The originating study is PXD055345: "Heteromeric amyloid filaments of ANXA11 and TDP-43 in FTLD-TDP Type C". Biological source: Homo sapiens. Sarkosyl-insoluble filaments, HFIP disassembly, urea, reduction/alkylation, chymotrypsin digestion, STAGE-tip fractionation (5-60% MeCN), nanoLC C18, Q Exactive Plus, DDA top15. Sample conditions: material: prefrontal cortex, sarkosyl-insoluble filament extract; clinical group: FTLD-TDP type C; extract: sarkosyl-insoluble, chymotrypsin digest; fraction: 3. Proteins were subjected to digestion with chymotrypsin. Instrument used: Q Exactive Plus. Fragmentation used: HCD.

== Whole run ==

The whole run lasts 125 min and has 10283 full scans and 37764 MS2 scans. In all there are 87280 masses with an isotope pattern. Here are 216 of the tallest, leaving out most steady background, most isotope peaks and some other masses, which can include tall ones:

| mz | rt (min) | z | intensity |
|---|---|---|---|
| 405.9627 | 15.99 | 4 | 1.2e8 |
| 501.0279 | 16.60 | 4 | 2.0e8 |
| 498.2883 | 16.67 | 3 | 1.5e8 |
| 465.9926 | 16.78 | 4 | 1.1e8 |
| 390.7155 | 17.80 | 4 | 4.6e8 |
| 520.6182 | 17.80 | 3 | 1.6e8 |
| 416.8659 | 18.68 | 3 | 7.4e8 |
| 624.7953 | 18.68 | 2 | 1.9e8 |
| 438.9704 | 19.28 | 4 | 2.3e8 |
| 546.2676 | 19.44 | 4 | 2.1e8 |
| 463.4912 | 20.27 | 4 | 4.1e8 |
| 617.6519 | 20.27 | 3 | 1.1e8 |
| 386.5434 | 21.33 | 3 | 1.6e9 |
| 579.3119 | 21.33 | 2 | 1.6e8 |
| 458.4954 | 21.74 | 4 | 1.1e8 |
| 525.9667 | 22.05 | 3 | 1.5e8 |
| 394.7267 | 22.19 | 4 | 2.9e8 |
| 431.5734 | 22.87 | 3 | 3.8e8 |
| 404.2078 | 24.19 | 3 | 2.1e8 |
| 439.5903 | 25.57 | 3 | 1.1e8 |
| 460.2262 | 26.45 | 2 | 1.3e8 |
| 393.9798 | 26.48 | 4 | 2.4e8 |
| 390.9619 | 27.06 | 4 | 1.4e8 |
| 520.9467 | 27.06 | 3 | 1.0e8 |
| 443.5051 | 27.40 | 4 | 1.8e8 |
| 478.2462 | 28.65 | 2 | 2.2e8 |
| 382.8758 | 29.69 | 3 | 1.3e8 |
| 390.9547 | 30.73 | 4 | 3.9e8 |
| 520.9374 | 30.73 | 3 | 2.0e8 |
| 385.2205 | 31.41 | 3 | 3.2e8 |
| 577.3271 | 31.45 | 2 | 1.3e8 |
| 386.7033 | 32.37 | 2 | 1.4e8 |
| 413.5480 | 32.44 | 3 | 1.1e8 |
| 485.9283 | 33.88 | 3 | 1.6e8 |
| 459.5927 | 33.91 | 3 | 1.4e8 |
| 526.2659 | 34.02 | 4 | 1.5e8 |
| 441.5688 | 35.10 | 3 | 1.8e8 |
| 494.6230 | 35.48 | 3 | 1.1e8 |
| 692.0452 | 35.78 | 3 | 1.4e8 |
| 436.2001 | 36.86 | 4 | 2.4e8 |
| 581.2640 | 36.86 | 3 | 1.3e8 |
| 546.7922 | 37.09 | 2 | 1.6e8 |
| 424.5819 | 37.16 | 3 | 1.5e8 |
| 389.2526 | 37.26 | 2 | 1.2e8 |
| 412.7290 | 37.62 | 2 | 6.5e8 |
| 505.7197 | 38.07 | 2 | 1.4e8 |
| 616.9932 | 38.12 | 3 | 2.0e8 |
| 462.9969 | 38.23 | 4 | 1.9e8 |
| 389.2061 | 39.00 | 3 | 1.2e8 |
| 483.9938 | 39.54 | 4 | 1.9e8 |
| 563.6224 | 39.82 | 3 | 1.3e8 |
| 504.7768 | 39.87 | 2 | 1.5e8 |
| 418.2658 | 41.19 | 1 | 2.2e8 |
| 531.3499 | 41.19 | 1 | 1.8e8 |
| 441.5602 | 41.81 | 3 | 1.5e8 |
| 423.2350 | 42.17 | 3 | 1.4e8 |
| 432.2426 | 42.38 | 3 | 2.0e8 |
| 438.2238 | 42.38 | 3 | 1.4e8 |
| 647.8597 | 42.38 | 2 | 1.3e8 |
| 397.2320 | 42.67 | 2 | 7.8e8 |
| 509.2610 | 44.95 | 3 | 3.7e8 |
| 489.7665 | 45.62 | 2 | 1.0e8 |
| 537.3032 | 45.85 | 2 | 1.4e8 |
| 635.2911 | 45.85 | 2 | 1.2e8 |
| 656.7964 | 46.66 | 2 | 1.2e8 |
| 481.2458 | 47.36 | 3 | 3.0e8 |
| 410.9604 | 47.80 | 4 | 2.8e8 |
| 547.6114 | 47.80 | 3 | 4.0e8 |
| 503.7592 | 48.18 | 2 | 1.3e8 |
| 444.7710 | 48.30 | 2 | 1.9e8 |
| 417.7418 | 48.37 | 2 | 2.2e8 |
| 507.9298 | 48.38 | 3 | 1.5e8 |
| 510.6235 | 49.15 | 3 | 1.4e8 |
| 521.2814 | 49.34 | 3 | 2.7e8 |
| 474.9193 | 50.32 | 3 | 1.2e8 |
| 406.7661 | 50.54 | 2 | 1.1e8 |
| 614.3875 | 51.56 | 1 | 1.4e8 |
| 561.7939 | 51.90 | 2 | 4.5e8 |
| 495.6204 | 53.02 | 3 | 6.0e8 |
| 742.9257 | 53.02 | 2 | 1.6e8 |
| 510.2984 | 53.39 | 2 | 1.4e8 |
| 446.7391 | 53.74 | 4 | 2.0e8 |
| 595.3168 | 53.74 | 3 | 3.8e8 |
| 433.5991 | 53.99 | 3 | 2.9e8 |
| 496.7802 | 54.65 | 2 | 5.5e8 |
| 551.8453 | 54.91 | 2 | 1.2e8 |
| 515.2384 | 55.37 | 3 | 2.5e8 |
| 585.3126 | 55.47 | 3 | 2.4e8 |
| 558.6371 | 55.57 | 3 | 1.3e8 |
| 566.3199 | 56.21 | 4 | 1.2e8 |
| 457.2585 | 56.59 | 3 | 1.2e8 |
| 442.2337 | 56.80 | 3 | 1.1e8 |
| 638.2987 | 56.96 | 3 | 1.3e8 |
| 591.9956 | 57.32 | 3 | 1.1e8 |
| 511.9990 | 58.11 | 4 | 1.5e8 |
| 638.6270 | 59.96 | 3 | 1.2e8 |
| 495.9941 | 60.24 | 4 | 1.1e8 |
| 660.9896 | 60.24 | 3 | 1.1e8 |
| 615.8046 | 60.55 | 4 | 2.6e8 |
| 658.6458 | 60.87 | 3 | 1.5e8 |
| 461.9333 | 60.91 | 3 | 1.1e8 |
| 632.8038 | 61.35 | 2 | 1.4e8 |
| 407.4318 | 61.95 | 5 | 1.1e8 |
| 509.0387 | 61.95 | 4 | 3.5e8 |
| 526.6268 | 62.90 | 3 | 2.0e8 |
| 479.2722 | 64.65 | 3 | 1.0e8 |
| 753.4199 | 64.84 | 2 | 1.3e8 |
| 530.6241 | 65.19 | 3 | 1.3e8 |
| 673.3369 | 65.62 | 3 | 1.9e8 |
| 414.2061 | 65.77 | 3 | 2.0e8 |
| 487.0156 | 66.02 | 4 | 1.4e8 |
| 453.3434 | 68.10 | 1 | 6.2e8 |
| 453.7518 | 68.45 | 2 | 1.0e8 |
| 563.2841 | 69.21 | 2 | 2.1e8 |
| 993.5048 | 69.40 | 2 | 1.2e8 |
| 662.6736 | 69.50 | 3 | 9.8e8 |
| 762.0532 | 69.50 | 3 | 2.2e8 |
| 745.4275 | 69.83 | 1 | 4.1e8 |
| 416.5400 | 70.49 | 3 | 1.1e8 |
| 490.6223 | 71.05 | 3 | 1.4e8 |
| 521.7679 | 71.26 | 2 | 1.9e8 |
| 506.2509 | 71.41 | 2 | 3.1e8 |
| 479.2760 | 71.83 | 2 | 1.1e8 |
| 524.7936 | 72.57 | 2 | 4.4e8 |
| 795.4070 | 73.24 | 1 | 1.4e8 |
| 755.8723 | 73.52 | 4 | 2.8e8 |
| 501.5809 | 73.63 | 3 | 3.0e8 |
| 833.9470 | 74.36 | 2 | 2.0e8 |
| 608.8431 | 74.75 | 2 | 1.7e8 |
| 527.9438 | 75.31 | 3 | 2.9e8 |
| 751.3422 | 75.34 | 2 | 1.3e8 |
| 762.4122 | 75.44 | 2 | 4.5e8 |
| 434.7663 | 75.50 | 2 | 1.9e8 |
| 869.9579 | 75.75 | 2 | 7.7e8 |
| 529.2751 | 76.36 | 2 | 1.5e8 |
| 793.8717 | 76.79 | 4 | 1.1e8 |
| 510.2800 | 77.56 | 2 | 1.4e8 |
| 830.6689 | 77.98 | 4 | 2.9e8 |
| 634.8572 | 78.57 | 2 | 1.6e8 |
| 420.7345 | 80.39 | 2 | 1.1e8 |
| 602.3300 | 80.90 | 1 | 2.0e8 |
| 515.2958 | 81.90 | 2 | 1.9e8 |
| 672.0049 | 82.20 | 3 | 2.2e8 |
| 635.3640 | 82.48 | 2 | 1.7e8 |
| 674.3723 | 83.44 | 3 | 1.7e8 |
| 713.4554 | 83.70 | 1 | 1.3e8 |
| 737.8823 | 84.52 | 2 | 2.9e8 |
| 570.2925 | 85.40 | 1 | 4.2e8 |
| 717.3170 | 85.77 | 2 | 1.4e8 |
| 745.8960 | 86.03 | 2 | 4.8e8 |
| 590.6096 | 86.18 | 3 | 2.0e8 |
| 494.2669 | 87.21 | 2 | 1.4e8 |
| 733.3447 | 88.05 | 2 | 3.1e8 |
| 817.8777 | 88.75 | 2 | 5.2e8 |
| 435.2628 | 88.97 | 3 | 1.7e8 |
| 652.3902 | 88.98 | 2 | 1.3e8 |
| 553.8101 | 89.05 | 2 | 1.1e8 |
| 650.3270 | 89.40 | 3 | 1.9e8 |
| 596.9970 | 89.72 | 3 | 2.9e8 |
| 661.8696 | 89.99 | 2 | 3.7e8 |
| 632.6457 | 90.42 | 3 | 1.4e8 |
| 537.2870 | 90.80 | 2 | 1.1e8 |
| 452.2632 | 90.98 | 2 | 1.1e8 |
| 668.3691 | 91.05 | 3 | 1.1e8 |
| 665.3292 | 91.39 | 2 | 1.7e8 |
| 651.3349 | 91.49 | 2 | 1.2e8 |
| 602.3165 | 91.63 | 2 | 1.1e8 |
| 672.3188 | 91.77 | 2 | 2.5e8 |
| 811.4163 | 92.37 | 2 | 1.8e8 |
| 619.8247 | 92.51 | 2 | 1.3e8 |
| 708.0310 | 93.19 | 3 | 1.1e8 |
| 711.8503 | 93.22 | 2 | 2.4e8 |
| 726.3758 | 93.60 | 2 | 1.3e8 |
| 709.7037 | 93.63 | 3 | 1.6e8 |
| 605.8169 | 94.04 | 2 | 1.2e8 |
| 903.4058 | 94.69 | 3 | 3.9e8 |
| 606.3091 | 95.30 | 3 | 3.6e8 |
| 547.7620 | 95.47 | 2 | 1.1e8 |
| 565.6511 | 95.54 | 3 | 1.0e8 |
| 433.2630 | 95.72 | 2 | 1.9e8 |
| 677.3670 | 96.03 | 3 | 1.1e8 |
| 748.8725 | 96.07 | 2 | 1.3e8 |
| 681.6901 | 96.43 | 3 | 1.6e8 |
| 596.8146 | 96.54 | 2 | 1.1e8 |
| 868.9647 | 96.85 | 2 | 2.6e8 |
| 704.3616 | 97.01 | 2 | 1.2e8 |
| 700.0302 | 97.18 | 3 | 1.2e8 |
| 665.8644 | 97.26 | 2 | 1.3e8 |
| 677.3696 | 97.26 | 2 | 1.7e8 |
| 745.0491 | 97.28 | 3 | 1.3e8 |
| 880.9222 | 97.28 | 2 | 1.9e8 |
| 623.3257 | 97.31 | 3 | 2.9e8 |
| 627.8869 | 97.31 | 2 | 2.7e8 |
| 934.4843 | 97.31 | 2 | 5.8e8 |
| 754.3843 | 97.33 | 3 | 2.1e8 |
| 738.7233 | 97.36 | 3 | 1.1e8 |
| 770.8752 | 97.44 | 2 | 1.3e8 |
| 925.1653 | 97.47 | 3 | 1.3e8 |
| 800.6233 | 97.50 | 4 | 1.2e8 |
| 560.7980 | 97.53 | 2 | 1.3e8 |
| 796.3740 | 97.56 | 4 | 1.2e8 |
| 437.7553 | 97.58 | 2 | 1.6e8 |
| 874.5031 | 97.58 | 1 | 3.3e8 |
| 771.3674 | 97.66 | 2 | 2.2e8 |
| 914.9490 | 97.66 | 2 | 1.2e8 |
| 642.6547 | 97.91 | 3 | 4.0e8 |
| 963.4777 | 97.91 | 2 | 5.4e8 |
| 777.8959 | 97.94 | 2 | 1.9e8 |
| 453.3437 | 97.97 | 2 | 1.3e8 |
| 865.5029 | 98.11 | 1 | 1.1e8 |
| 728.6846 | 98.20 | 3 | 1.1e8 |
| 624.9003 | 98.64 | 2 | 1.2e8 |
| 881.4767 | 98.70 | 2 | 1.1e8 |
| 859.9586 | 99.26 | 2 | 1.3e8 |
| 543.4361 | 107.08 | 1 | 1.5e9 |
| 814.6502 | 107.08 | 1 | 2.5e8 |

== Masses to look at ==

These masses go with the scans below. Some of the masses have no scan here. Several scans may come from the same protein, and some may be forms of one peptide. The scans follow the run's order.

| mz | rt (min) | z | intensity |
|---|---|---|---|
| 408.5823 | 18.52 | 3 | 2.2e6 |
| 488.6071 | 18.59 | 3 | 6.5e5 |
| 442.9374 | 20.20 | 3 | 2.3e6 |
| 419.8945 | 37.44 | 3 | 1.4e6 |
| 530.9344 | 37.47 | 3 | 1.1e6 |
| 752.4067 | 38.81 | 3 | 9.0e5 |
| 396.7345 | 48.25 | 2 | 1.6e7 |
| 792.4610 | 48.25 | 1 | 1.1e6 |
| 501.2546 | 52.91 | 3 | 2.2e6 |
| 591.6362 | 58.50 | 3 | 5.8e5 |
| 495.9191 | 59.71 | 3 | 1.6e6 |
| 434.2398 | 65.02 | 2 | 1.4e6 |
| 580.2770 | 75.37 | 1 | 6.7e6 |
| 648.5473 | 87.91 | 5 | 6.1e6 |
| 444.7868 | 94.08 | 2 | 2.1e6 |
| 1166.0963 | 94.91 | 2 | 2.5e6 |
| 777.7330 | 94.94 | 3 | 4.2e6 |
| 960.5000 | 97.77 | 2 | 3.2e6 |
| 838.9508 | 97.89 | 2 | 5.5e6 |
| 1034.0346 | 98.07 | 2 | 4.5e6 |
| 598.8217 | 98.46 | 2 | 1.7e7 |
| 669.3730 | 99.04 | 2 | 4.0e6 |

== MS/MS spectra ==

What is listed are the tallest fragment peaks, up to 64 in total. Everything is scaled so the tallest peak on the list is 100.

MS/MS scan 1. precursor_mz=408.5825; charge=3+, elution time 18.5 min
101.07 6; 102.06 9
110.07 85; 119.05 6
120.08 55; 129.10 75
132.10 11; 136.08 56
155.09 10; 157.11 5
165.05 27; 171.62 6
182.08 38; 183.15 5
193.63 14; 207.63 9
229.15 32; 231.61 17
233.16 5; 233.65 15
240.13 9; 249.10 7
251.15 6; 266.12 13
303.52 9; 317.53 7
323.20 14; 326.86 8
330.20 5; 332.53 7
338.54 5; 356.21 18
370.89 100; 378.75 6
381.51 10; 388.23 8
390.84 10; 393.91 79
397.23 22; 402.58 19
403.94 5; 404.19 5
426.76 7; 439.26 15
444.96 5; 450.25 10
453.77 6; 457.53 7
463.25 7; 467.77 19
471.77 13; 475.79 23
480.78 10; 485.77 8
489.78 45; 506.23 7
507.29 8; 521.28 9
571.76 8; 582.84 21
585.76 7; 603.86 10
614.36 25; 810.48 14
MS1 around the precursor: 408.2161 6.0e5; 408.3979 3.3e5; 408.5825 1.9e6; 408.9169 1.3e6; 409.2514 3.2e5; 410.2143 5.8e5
Best hit: RRTPVQRTPL
Match confidence: 99%
Alternatives: none found
Labelled peaks: 132.10 y1+, 229.15 y2+, 330.20 y3+, 614.36 y5+, 810.48 y7+, 157.11 b2++, 207.63 b3++, 397.23 b3-NH3+, 439.26 b7-NH3++, 489.78 b8-NH3++, 402.58 parent-H2O+++, 101.07 immonium Q

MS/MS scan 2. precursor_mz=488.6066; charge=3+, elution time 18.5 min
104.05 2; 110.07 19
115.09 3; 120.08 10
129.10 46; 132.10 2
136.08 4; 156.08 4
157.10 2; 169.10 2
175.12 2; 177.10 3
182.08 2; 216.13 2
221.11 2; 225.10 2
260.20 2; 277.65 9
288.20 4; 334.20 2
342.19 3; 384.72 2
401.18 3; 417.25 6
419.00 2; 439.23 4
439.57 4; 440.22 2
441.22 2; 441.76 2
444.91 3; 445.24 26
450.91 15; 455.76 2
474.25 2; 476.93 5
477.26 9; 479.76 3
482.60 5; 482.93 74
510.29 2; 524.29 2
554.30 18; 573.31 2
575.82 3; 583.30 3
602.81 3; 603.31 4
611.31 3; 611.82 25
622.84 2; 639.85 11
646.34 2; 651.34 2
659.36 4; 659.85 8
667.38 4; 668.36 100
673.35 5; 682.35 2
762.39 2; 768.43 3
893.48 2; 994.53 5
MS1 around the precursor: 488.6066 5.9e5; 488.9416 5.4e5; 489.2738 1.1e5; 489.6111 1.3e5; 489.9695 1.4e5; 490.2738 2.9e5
Best hit: KGQRPETLHERL
Match confidence: 99%
Alternatives: none found
Labelled peaks: 132.10 y1+, 288.20 y2+, 417.25 y3+, 554.30 y4+, 277.65 y4++, 667.38 y5+, 334.20 y5++, 768.43 y6+, 384.72 y6++, 994.53 y8+, 575.82 y9++, 639.85 y10++, 668.36 y11++, 455.76 b8++, 524.29 b9++, 659.36 y11-H2O++, 659.85 y11-NH3++, 169.10 b2-NH3+, 893.48 b8-NH3+, 482.60 parent-H2O+++, 482.93 parent-NH3+++, 342.19 int. GQR, 110.07 immonium H

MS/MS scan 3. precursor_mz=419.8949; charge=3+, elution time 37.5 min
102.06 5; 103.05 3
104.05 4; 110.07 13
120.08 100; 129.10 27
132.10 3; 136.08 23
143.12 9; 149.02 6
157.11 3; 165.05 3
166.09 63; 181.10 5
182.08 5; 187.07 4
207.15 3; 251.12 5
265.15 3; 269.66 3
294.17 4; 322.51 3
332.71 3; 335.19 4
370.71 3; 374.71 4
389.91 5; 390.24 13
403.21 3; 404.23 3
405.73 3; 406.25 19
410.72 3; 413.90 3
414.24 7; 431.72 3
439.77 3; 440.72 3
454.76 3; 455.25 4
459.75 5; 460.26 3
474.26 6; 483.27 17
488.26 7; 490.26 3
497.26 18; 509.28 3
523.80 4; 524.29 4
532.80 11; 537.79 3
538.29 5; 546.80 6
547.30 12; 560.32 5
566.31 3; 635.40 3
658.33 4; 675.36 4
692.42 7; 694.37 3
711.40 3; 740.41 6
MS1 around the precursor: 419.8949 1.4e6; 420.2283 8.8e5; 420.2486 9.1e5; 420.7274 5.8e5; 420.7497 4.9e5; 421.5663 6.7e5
Best hit: RHGSKAGIGEVF
Match confidence: 99%
Alternatives: none found
Labelled peaks: 166.09 y1+, 265.15 y2+, 294.17 b2+, 566.31 b5+, 694.37 b7+, 404.23 b8++, 497.26 b10++, 546.80 b11++, 488.26 b10-H2O++, 537.79 b11-H2O++, 187.07 int. GE, 102.06 immonium E, 110.07 immonium H, 120.08 immonium F

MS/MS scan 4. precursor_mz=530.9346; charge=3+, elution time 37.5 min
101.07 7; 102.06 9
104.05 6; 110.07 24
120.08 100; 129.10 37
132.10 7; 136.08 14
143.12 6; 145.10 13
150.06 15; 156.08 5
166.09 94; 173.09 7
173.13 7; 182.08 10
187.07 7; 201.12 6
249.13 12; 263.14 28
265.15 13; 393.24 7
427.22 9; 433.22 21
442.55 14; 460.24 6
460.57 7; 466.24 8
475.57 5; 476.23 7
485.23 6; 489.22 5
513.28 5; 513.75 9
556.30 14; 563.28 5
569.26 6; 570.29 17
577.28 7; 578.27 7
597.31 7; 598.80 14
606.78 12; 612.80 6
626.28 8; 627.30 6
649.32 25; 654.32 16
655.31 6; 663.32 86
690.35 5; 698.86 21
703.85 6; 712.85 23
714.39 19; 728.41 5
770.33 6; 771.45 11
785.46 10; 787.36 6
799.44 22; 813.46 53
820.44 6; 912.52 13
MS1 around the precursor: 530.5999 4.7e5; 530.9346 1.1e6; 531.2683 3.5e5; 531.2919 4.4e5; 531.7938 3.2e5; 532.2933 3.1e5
Best hit: TAC(+57.02)RHGSKAGIGEVF via the M+1 peak
Match confidence: 99%
Alternatives: none found
Labelled peaks: 166.09 y1+, 265.15 y2+, 173.09 b2+, 489.22 b4+, 626.28 b5+, 770.33 b7+, 485.23 b9++, 513.75 b10++, 570.29 b11++, 598.80 b12++, 663.32 b13++, 712.85 b14++, 476.23 b9-H2O++, 654.32 b13-H2O++, 703.85 b14-H2O++, 145.10 a2+, 187.07 int. GE, 102.06 immonium E, 110.07 immonium H, 120.08 immonium F

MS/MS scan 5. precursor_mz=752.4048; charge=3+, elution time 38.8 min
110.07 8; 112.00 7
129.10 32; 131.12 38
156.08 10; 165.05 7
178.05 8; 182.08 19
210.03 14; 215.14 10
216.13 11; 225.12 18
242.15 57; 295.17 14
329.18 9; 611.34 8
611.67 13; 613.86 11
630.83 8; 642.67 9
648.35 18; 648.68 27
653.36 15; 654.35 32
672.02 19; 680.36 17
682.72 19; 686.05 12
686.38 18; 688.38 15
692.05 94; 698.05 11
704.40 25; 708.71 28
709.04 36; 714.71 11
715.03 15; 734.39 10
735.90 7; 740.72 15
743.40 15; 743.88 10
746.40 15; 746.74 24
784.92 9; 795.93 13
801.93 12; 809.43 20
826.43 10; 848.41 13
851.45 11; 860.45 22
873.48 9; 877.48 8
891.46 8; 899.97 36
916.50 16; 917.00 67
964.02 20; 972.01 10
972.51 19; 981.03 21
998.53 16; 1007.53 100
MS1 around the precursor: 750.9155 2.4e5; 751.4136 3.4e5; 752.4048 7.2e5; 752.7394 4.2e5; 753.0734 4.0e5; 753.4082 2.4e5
Best hit: IQSKFEDLNKRKDTKEIY
Match confidence: 99%
Alternatives: none found
Labelled peaks: 182.08 y1+, 295.17 y2+, 653.36 y5+, 704.40 y11++, 826.43 y13++, 899.97 y14++, 964.02 y15++, 1007.53 y16++, 672.02 y16+++, 714.71 y17+++, 242.15 b2+, 329.18 b3+, 848.41 b7+, 680.36 b11++, 801.93 b13++, 916.50 b15++, 981.03 b16++, 891.46 y14-NH3++, 998.53 y16-H2O++, 225.12 b2-NH3+, 735.90 b12-NH3++, 972.01 b16-H2O++, 972.51 b16-NH3++, 746.40 parent-H2O+++, 746.74 parent-NH3+++

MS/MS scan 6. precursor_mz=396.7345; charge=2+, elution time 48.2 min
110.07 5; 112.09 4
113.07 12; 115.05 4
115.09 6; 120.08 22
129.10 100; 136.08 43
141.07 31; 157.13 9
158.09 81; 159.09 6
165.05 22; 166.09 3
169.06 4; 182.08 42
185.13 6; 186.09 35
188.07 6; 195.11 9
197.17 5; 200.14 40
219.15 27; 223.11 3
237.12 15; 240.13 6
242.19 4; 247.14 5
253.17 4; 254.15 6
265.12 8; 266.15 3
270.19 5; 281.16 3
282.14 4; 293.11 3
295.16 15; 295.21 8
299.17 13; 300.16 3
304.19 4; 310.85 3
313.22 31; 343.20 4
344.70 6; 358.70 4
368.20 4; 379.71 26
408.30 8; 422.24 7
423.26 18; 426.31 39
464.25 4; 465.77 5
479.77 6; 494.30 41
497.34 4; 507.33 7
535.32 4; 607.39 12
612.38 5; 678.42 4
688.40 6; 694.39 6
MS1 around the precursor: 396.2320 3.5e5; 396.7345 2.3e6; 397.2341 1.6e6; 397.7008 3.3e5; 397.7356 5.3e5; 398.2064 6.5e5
Best hit: NALAKIY
Match confidence: 90%
Alternatives: none found
Labelled peaks: 182.08 y1+, 295.16 y2+, 423.26 y3+, 494.30 y4+, 607.39 y5+, 304.19 y5++, 678.42 y6+, 186.09 b2+, 299.17 b3+, 169.06 b2-NH3+, 281.16 b3-H2O+, 282.14 b3-NH3+, 158.09 a2+, 313.22 int. LAK, 426.31 int. LAKI, 136.08 immonium Y

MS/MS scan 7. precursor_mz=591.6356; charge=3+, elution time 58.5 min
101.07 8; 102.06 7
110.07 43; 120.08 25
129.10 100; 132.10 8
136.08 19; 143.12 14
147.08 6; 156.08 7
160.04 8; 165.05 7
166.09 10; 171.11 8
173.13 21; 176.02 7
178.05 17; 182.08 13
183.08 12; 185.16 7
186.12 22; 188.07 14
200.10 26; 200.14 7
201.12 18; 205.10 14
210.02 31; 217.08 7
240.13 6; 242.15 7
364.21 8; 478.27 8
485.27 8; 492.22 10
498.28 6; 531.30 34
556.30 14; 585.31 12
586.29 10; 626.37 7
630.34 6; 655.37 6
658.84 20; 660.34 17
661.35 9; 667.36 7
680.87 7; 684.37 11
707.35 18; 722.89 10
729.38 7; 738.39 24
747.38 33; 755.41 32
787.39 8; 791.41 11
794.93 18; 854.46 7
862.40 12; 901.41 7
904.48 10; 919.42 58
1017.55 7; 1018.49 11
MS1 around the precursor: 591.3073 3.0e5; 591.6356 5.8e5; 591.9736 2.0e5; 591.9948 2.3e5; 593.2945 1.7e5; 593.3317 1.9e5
Best hit: AQAGKEVAVGDSEGRIW
Match confidence: 99%
Alternatives: none found
Labelled peaks: 205.10 y1+, 531.30 y4+, 660.34 y5+, 747.38 y6+, 862.40 y7+, 919.42 y8+, 1018.49 y9+, 200.10 b2+, 684.37 b7+, 755.41 b8+, 901.41 y8-H2O+, 586.29 y11-NH3++, 183.08 b2-NH3+, 101.07 immonium Q, 102.06 immonium E

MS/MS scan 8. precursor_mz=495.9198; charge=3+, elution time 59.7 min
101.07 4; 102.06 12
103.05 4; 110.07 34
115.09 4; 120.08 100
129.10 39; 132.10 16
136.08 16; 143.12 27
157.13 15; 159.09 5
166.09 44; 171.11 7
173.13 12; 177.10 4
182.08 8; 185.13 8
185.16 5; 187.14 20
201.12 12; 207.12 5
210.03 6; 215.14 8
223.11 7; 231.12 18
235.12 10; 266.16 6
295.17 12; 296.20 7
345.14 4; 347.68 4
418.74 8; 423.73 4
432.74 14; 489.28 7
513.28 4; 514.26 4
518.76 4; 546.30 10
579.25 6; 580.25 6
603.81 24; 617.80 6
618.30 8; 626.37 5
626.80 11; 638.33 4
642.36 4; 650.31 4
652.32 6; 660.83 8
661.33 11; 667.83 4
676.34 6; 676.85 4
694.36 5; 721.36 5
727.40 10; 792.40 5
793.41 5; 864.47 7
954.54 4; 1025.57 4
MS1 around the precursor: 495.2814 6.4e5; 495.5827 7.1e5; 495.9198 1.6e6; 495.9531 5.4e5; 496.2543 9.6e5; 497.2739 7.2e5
Best hit: not identified

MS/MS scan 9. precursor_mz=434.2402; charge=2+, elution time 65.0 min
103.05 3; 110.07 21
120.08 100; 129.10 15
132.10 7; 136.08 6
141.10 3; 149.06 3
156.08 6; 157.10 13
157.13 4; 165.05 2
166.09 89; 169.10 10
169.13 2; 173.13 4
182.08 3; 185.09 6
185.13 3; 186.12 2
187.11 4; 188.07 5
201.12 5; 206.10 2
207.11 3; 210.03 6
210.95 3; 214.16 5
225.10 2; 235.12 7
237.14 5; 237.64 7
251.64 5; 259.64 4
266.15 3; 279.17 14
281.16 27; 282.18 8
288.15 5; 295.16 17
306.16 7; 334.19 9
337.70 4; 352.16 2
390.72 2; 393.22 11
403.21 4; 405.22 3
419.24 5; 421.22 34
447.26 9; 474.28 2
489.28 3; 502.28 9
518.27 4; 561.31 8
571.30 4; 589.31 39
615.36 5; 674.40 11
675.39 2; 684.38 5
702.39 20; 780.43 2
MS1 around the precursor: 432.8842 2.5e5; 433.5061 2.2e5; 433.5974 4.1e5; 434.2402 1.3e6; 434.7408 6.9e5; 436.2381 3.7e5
Best hit: SPVHPALF
Match confidence: 99%
Alternatives: none found
Labelled peaks: 166.09 y1+, 279.17 y2+, 447.26 y4+, 780.43 y7+, 390.72 y7++, 185.09 b2+, 421.22 b4+, 518.27 b5+, 259.64 b5++, 589.31 b6+, 295.16 b6++, 702.39 b7+, 266.15 b3-H2O+, 403.21 b4-H2O+, 571.30 b6-H2O+, 684.38 b7-H2O+, 157.10 a2+, 393.22 a4+, 561.31 a6+, 674.40 a7+, 141.10 int. PA-CO, 157.13 int. AL-CO, 169.10 int. PA, 185.13 int. AL, 235.12 int. HP, 237.14 int. VH, 282.18 int. PAL, 306.16 int. HPA, 334.19 int. PVH, 405.22 int. VHPA, 419.24 int. HPAL, 502.28 int. PVHPA, 615.36 int. PVHPAL, 110.07 immonium H, 120.08 immonium F

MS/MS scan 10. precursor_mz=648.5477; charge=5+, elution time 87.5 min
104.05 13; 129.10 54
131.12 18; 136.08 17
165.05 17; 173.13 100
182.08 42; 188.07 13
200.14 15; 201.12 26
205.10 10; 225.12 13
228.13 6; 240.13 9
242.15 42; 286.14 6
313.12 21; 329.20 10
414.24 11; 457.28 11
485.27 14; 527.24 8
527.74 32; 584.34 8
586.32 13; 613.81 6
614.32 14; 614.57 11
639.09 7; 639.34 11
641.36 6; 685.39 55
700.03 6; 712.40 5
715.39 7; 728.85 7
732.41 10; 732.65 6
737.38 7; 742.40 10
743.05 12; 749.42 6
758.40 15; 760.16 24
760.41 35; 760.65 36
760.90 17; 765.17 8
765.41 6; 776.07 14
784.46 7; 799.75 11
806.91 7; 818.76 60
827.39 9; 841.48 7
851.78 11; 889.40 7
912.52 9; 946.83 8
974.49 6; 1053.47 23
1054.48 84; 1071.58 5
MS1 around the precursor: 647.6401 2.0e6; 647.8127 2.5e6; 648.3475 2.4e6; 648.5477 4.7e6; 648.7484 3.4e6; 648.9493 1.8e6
Best hit: no confident match

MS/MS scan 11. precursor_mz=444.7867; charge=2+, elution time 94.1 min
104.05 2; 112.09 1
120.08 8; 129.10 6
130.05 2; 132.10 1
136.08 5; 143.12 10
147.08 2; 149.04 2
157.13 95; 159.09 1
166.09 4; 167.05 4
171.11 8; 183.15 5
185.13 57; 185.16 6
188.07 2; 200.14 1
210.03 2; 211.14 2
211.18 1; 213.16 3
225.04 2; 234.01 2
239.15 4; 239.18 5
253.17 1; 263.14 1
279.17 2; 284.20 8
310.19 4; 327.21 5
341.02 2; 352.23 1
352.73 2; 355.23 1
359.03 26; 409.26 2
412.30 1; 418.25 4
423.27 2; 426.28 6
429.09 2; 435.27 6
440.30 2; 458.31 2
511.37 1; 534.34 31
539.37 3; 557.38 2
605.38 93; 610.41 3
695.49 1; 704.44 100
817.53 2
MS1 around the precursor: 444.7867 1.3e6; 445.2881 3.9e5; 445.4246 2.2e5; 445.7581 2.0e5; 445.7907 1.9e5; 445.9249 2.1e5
Best hit: ALVAVRLF
Match confidence: 99%
Alternatives: none found
Labelled peaks: 166.09 y1+, 279.17 y2+, 435.27 y3+, 534.34 y4+, 605.38 y5+, 704.44 y6+, 352.73 y6++, 817.53 y7+, 185.13 b2+, 284.20 b3+, 355.23 b4+, 610.41 b6+, 418.25 y3-NH3+, 157.13 a2+, 143.12 int. VA-CO, 171.11 int. VA, 185.16 int. LV-CO, 213.16 int. LV, 327.21 int. AVR, 426.28 int. VAVR, 440.30 int. AVRL, 112.09 immonium R-NH3, 120.08 immonium F

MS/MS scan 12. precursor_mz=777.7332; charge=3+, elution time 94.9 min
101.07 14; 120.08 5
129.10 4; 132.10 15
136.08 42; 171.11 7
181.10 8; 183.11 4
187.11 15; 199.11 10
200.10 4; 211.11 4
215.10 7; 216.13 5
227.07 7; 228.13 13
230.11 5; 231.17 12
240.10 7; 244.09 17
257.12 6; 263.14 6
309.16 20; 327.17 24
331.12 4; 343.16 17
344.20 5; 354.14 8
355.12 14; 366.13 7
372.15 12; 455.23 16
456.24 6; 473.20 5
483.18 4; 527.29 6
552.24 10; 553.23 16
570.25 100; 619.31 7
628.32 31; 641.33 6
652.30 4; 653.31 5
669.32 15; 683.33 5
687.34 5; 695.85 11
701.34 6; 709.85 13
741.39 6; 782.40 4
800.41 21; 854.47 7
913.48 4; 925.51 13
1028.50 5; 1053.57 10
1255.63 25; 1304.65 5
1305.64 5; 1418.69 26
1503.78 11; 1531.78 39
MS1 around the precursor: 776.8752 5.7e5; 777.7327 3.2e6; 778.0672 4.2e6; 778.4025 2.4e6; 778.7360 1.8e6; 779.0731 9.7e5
Best hit: LNDLERIAQSDYIPTQQDVL
Match confidence: 99%
Alternatives: none found
Labelled peaks: 132.10 y1+, 231.17 y2+, 800.41 y7+, 228.13 b2+, 343.16 b3+, 741.39 b6+, 854.47 b7+, 925.51 b8+, 1053.57 b9+, 527.29 b9++, 1255.63 b11+, 628.32 b11++, 1418.69 b12+, 709.85 b12++, 1531.78 b13+, 782.40 y7-H2O+, 211.11 b2-NH3+, 619.31 b11-H2O++, 701.34 b12-NH3++, 1503.78 a13+, 171.11 int. PT-CO, 181.10 int. PT-H2O, 187.11 int. DV-CO, 199.11 int. PT, 200.10 int. AQ, 215.10 int. DV, 230.11 int. TQ, 244.09 int. QD, 257.12 int. QQ, 309.16 int. PTQ-H2O, 327.17 int. PTQ, 331.12 int. QSD, 366.13 int. SDY, 372.15 int. QQD, 455.23 int. PTQQ, 473.20 int. TQQD, 570.25 int. PTQQD, 669.32 int. PTQQDV, 101.07 immonium Q, 136.08 immonium Y

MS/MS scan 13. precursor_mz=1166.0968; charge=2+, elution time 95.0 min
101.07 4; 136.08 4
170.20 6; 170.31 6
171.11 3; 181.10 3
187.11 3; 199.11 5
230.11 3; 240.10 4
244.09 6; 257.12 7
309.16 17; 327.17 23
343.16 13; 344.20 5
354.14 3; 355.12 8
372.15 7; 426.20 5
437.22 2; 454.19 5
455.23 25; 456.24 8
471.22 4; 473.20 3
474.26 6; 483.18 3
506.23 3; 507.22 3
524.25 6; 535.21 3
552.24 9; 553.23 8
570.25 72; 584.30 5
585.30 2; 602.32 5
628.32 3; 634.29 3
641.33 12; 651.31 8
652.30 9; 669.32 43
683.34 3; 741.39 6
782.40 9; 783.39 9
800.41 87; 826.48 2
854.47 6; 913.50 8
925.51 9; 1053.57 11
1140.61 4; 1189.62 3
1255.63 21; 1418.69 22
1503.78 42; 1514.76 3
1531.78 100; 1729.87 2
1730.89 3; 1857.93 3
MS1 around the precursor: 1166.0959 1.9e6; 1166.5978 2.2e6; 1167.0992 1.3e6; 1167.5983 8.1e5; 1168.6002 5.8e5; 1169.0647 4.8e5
Same neutral mass as scan 12, in a different charge state and at about the same time. Shared peaks include scan 12's b7+, b8+, b9+, b11+, b11++, b12+, b13+ and y7+.
Best hit: LNDLERIAQSDYIPTQQDVL
Match confidence: 99%
Alternatives: none found
Labelled peaks: 474.26 y4+, 602.32 y5+, 800.41 y7+, 913.50 y8+, 343.16 b3+, 741.39 b6+, 854.47 b7+, 925.51 b8+, 1053.57 b9+, 1140.61 b10+, 1255.63 b11+, 628.32 b11++, 1418.69 b12+, 1531.78 b13+, 1729.87 b15+, 1857.93 b16+, 584.30 y5-H2O+, 782.40 y7-H2O+, 783.39 y7-NH3+, 826.48 a7+, 1503.78 a13+, 171.11 int. PT-CO, 181.10 int. PT-H2O, 199.11 int. PT, 230.11 int. TQ, 244.09 int. QD, 257.12 int. QQ, 309.16 int. PTQ-H2O, 327.17 int. PTQ, 372.15 int. QQD, 455.23 int. PTQQ, 471.22 int. QQDV, 473.20 int. TQQD, 570.25 int. PTQQD, 669.32 int. PTQQDV, 101.07 immonium Q, 136.08 immonium Y, 1730.89 b15+ M+1

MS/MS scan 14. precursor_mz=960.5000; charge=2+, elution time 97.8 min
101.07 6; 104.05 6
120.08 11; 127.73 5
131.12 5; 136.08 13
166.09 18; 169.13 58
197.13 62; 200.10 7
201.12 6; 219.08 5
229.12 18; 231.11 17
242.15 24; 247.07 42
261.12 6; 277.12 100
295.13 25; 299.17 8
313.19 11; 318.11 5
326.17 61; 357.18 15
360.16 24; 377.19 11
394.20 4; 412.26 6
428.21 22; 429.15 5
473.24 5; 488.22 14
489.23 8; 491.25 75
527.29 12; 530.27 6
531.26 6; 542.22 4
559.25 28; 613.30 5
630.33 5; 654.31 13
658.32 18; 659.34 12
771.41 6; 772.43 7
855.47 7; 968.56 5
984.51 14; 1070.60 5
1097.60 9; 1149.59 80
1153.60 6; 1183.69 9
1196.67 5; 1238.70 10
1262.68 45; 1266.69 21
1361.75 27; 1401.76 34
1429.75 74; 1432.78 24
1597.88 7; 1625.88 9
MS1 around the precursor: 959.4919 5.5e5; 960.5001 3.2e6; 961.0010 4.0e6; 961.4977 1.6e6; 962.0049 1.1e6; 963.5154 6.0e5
Best hit: MDLQAVLPRELYPVEF
Match confidence: 99%
Alternatives: none found
Labelled peaks: 166.09 y1+, 295.13 y2+, 394.20 y3+, 491.25 y4+, 654.31 y5+, 1149.59 y9+, 1262.68 y10+, 1361.75 y11+, 1432.78 y12+, 247.07 b2+, 360.16 b3+, 488.22 b4+, 559.25 b5+, 658.32 b6+, 771.41 b7+, 1153.60 b10+, 1266.69 b11+, 1429.75 b12+, 1625.88 b14+, 277.12 y2-H2O+, 473.24 y4-H2O+, 542.22 b5-NH3+, 219.08 a2+, 531.26 a5+, 630.33 a6+, 1238.70 a11+, 1401.76 a12+, 1597.88 a14+, 169.13 int. PV-CO, 197.13 int. PV, 200.10 int. QA, 201.12 int. DL-CO, 229.12 int. DL, 242.15 int. LQ, 261.12 int. YP, 299.17 int. QAV, 313.19 int. LQA, 326.17 int. PVE, 357.18 int. DLQ, 412.26 int. LQAV, 428.21 int. DLQA, 489.23 int. YPVE, 101.07 immonium Q, 104.05 immonium M, 120.08 immonium F, 136.08 immonium Y

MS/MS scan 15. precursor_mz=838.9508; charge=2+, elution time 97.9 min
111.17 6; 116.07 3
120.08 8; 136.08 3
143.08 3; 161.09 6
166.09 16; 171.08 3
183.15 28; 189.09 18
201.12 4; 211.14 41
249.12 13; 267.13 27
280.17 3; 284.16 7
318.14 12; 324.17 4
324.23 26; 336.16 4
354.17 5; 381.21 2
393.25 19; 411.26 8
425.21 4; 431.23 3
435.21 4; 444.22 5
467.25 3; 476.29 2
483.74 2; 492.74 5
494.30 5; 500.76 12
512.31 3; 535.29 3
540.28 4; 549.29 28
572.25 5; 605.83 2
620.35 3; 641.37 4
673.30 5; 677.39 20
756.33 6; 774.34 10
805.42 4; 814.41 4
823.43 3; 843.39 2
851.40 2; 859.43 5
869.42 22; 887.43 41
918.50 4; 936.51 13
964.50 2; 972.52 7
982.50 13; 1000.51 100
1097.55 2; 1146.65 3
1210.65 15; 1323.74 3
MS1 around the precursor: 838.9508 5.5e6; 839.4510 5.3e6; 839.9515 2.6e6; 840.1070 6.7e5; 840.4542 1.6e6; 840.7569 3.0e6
Best hit: SVHTM(+15.99)TTLIPILSTF
Match confidence: 99%
Alternatives: none found
Labelled peaks: 166.09 y1+, 267.13 y2+, 354.17 y3+, 467.25 y4+, 677.39 y6+, 324.17 b3+, 425.21 b4+, 572.25 b5+, 673.30 b6+, 774.34 b7+, 887.43 b8+, 444.22 b8++, 1000.51 b9+, 500.76 b9++, 549.29 b10++, 1210.65 b11+, 605.83 b11++, 1323.74 b12+, 249.12 y2-H2O+, 336.16 y3-H2O+, 756.33 b7-H2O+, 823.43 b8-CH4SO+, 869.42 b8-H2O+, 435.21 b8-H2O++, 936.51 b9-CH4SO+, 982.50 b9-H2O+, 540.28 b10-H2O++, 1146.65 b11-CH4SO+, 859.43 a8+, 972.52 a9+, 161.09 int. ST-CO, 171.08 int. ST-H2O, 183.15 int. IP-CO, 189.09 int. ST, 201.12 int. LS, 211.14 int. IP, 324.23 int. LIP, 411.26 int. PILS, 512.31 int. PILST, 120.08 immonium F

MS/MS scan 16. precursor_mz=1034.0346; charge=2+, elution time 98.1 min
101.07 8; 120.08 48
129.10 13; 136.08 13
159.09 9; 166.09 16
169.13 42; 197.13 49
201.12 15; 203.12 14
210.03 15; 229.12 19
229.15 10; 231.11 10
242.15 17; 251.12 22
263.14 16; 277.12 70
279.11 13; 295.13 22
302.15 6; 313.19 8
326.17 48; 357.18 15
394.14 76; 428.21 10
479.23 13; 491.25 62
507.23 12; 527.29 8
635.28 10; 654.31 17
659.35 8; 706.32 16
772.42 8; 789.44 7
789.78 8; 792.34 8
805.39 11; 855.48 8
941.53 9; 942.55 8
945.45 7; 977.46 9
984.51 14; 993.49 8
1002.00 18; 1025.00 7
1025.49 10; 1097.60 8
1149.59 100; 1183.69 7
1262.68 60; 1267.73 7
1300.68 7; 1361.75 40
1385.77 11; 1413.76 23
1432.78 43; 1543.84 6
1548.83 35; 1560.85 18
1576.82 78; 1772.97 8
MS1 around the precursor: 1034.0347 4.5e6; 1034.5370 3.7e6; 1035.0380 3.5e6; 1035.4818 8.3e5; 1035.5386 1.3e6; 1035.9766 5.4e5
Relative to scan 14, the neutral mass is about 147.07 Da heavier. Recurring here: that scan's y1+, y2+, y4+, y5+, y9+, y10+, y11+ and y12+. Shifted by that mass: scan 14's b2+ to 394.14 (b3+ here), b3+ to 507.23 (b4+ here), b4+ to 635.28 (b5+ here), b5+ to 706.32 (b6+ here), b6+ to 805.39 (b7+ here).
Best hit: FMDLQAVLPRELYPVEF
Match confidence: 99%
Alternatives: none found
Labelled peaks: 166.09 y1+, 295.13 y2+, 491.25 y4+, 654.31 y5+, 1149.59 y9+, 1262.68 y10+, 1361.75 y11+, 1432.78 y12+, 1560.85 y13+, 279.11 b2+, 394.14 b3+, 507.23 b4+, 635.28 b5+, 706.32 b6+, 805.39 b7+, 1300.68 b11+, 1413.76 b12+, 1576.82 b13+, 277.12 y2-H2O+, 251.12 a2+, 1548.83 a13+, 169.13 int. PV-CO, 197.13 int. PV, 201.12 int. DL-CO, 229.12 int. DL, 242.15 int. LQ, 313.19 int. LQA, 326.17 int. PVE, 357.18 int. DLQ, 428.21 int. DLQA, 659.35 int. PRELY, 101.07 immonium Q, 120.08 immonium F, 136.08 immonium Y

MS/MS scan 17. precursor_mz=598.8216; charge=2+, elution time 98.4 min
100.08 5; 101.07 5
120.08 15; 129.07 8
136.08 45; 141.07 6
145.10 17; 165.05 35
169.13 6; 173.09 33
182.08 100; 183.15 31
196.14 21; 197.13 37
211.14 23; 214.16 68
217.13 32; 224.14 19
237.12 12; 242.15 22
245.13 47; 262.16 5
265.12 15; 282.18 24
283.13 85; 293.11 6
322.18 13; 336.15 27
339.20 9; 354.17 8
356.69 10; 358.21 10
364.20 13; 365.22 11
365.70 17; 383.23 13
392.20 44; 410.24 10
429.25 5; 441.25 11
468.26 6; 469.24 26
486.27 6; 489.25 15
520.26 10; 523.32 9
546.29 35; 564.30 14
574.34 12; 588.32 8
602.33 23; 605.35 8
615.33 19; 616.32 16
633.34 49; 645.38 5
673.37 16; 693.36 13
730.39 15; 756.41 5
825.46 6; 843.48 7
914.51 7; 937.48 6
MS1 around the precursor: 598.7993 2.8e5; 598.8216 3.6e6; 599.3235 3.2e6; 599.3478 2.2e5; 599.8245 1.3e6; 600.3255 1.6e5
Best hit: QLPFFPIATY
Match confidence: 99%
Alternatives: none found
Labelled peaks: 182.08 y1+, 283.13 y2+, 354.17 y3+, 564.30 y5+, 242.15 b2+, 339.20 b3+, 486.27 b4+, 633.34 b5+, 730.39 b6+, 843.48 b7+, 914.51 b8+, 265.12 y2-H2O+, 336.15 y3-H2O+, 546.29 y5-H2O+, 693.36 y6-H2O+, 937.48 y8-H2O+, 224.14 b2-H2O+, 322.18 b3-NH3+, 468.26 b4-H2O+, 469.24 b4-NH3+, 615.33 b5-H2O+, 616.32 b5-NH3+, 825.46 b7-H2O+, 101.07 a1+, 214.16 a2+, 605.35 a5+, 145.10 int. AT-CO, 173.09 int. AT, 183.15 int. LP-CO, 211.14 int. LP, 217.13 int. PF-CO, 245.13 int. PF, 282.18 int. PIA, 358.21 int. LPF, 383.23 int. PIAT, 392.20 int. PFF, 429.25 int. FPIA, 489.25 int. PFFP, 602.33 int. PFFPI, 673.37 int. PFFPIA, 120.08 immonium F, 136.08 immonium Y

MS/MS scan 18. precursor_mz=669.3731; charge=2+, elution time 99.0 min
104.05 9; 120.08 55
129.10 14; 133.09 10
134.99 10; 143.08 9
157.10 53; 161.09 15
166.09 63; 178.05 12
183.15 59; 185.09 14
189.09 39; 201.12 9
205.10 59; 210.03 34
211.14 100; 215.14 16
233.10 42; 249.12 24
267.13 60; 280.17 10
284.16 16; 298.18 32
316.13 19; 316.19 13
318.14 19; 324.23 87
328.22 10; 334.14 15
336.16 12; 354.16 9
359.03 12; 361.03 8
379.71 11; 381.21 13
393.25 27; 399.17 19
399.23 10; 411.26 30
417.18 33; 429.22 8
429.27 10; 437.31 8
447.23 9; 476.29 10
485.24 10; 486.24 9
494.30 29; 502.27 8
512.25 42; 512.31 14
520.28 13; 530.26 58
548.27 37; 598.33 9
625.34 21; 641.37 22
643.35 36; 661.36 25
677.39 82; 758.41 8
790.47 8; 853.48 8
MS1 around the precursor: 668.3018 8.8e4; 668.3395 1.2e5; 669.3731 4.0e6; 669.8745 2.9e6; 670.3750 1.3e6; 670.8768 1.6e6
Against scan 15, this peptide measures about 339.16 Da lighter. Recurring here: that scan's y1+, y2+, y3+ and y6+. Moved by the same mass: scan 15's b5+ to 233.10 (b2+ here), b6+ to 334.14 (b3+ here), b8+ to 548.27 (b5+ here), b9+ to 661.36 (b6+ here).
Best hit: TMTTLIPILSTF
Match confidence: 99%
Alternatives: none found
Labelled peaks: 166.09 y1+, 267.13 y2+, 354.16 y3+, 677.39 y6+, 790.47 y7+, 233.10 b2+, 334.14 b3+, 548.27 b5+, 661.36 b6+, 758.41 b7+, 249.12 y2-H2O+, 336.16 y3-H2O+, 316.13 b3-H2O+, 417.18 b4-H2O+, 530.26 b5-H2O+, 643.35 b6-H2O+, 853.48 b8-H2O+, 205.10 a2+, 520.28 a5+, 161.09 int. ST-CO, 183.15 int. IP-CO, 189.09 int. ST, 201.12 int. LS, 211.14 int. IP, 215.14 int. TL, 298.18 int. TTL-H2O, 316.19 int. TTL, 324.23 int. LIP, 328.22 int. TLI, 411.26 int. PILS, 429.27 int. TTLI, 437.31 int. LIPI, 447.23 int. MTTL, 512.31 int. PILST, 104.05 immonium M, 120.08 immonium F

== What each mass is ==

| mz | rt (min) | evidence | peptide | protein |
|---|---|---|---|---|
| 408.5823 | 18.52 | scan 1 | RRTPVQRTPL | DYNC1I1 |
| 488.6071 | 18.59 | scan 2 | KGQRPETLHERL | TMEM97 |
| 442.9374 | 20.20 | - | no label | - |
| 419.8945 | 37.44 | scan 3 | RHGSKAGIGEVF | DYNC1I1 |
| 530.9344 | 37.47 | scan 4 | TAC(+57.02)RHGSKAGIGEVF via the M+1 peak | DYNC1I1 |
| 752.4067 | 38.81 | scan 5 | IQSKFEDLNKRKDTKEIY | GNAI2 |
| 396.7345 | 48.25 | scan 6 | NALAKIY | - |
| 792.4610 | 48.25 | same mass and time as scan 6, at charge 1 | NALAKIY | - |
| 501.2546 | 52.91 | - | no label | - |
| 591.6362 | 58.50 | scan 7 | AQAGKEVAVGDSEGRIW | DYNC1I1 |
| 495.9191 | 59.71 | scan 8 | no label | - |
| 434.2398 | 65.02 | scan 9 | SPVHPALF | DYNC1I1 |
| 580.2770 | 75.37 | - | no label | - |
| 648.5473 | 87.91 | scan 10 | no label | - |
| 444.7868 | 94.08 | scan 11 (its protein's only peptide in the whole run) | ALVAVRLF | EPHB6 (rests on one peptide) |
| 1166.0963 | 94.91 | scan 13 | LNDLERIAQSDYIPTQQDVL | GNAI2 |
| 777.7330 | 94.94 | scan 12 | LNDLERIAQSDYIPTQQDVL | GNAI2 |
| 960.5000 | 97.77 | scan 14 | MDLQAVLPRELYPVEF | TMEM97 |
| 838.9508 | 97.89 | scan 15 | SVHTM(+15.99)TTLIPILSTF | TMEM97 |
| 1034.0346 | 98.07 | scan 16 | FMDLQAVLPRELYPVEF | TMEM97 |
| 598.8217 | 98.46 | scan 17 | QLPFFPIATY | TMEM97 |
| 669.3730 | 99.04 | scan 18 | TMTTLIPILSTF | TMEM97 |

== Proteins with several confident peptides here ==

- Scans 1, 3, 4, 7 and 9: 5 peptides of Cytoplasmic dynein 1 intermediate chain 1 (DYNC1I1, O14576). These scans cover residues 374-383, 466-480, 541-548 and 587-603 of its 645 residues.
- Scans 2, 14, 15, 16, 17 and 18: 6 peptides of Sigma intracellular receptor 2 (TMEM97, Q5BJF2). These scans cover residues 27-43, 77-86, 104-118 and 130-141 of its 176 residues.
- Scans 5, 12 and 13: 2 peptides of Guanine nucleotide-binding protein G(i) subunit alpha-2 (GNAI2, P04899). These scans cover residues 157-176 and 304-321 of its 355 residues.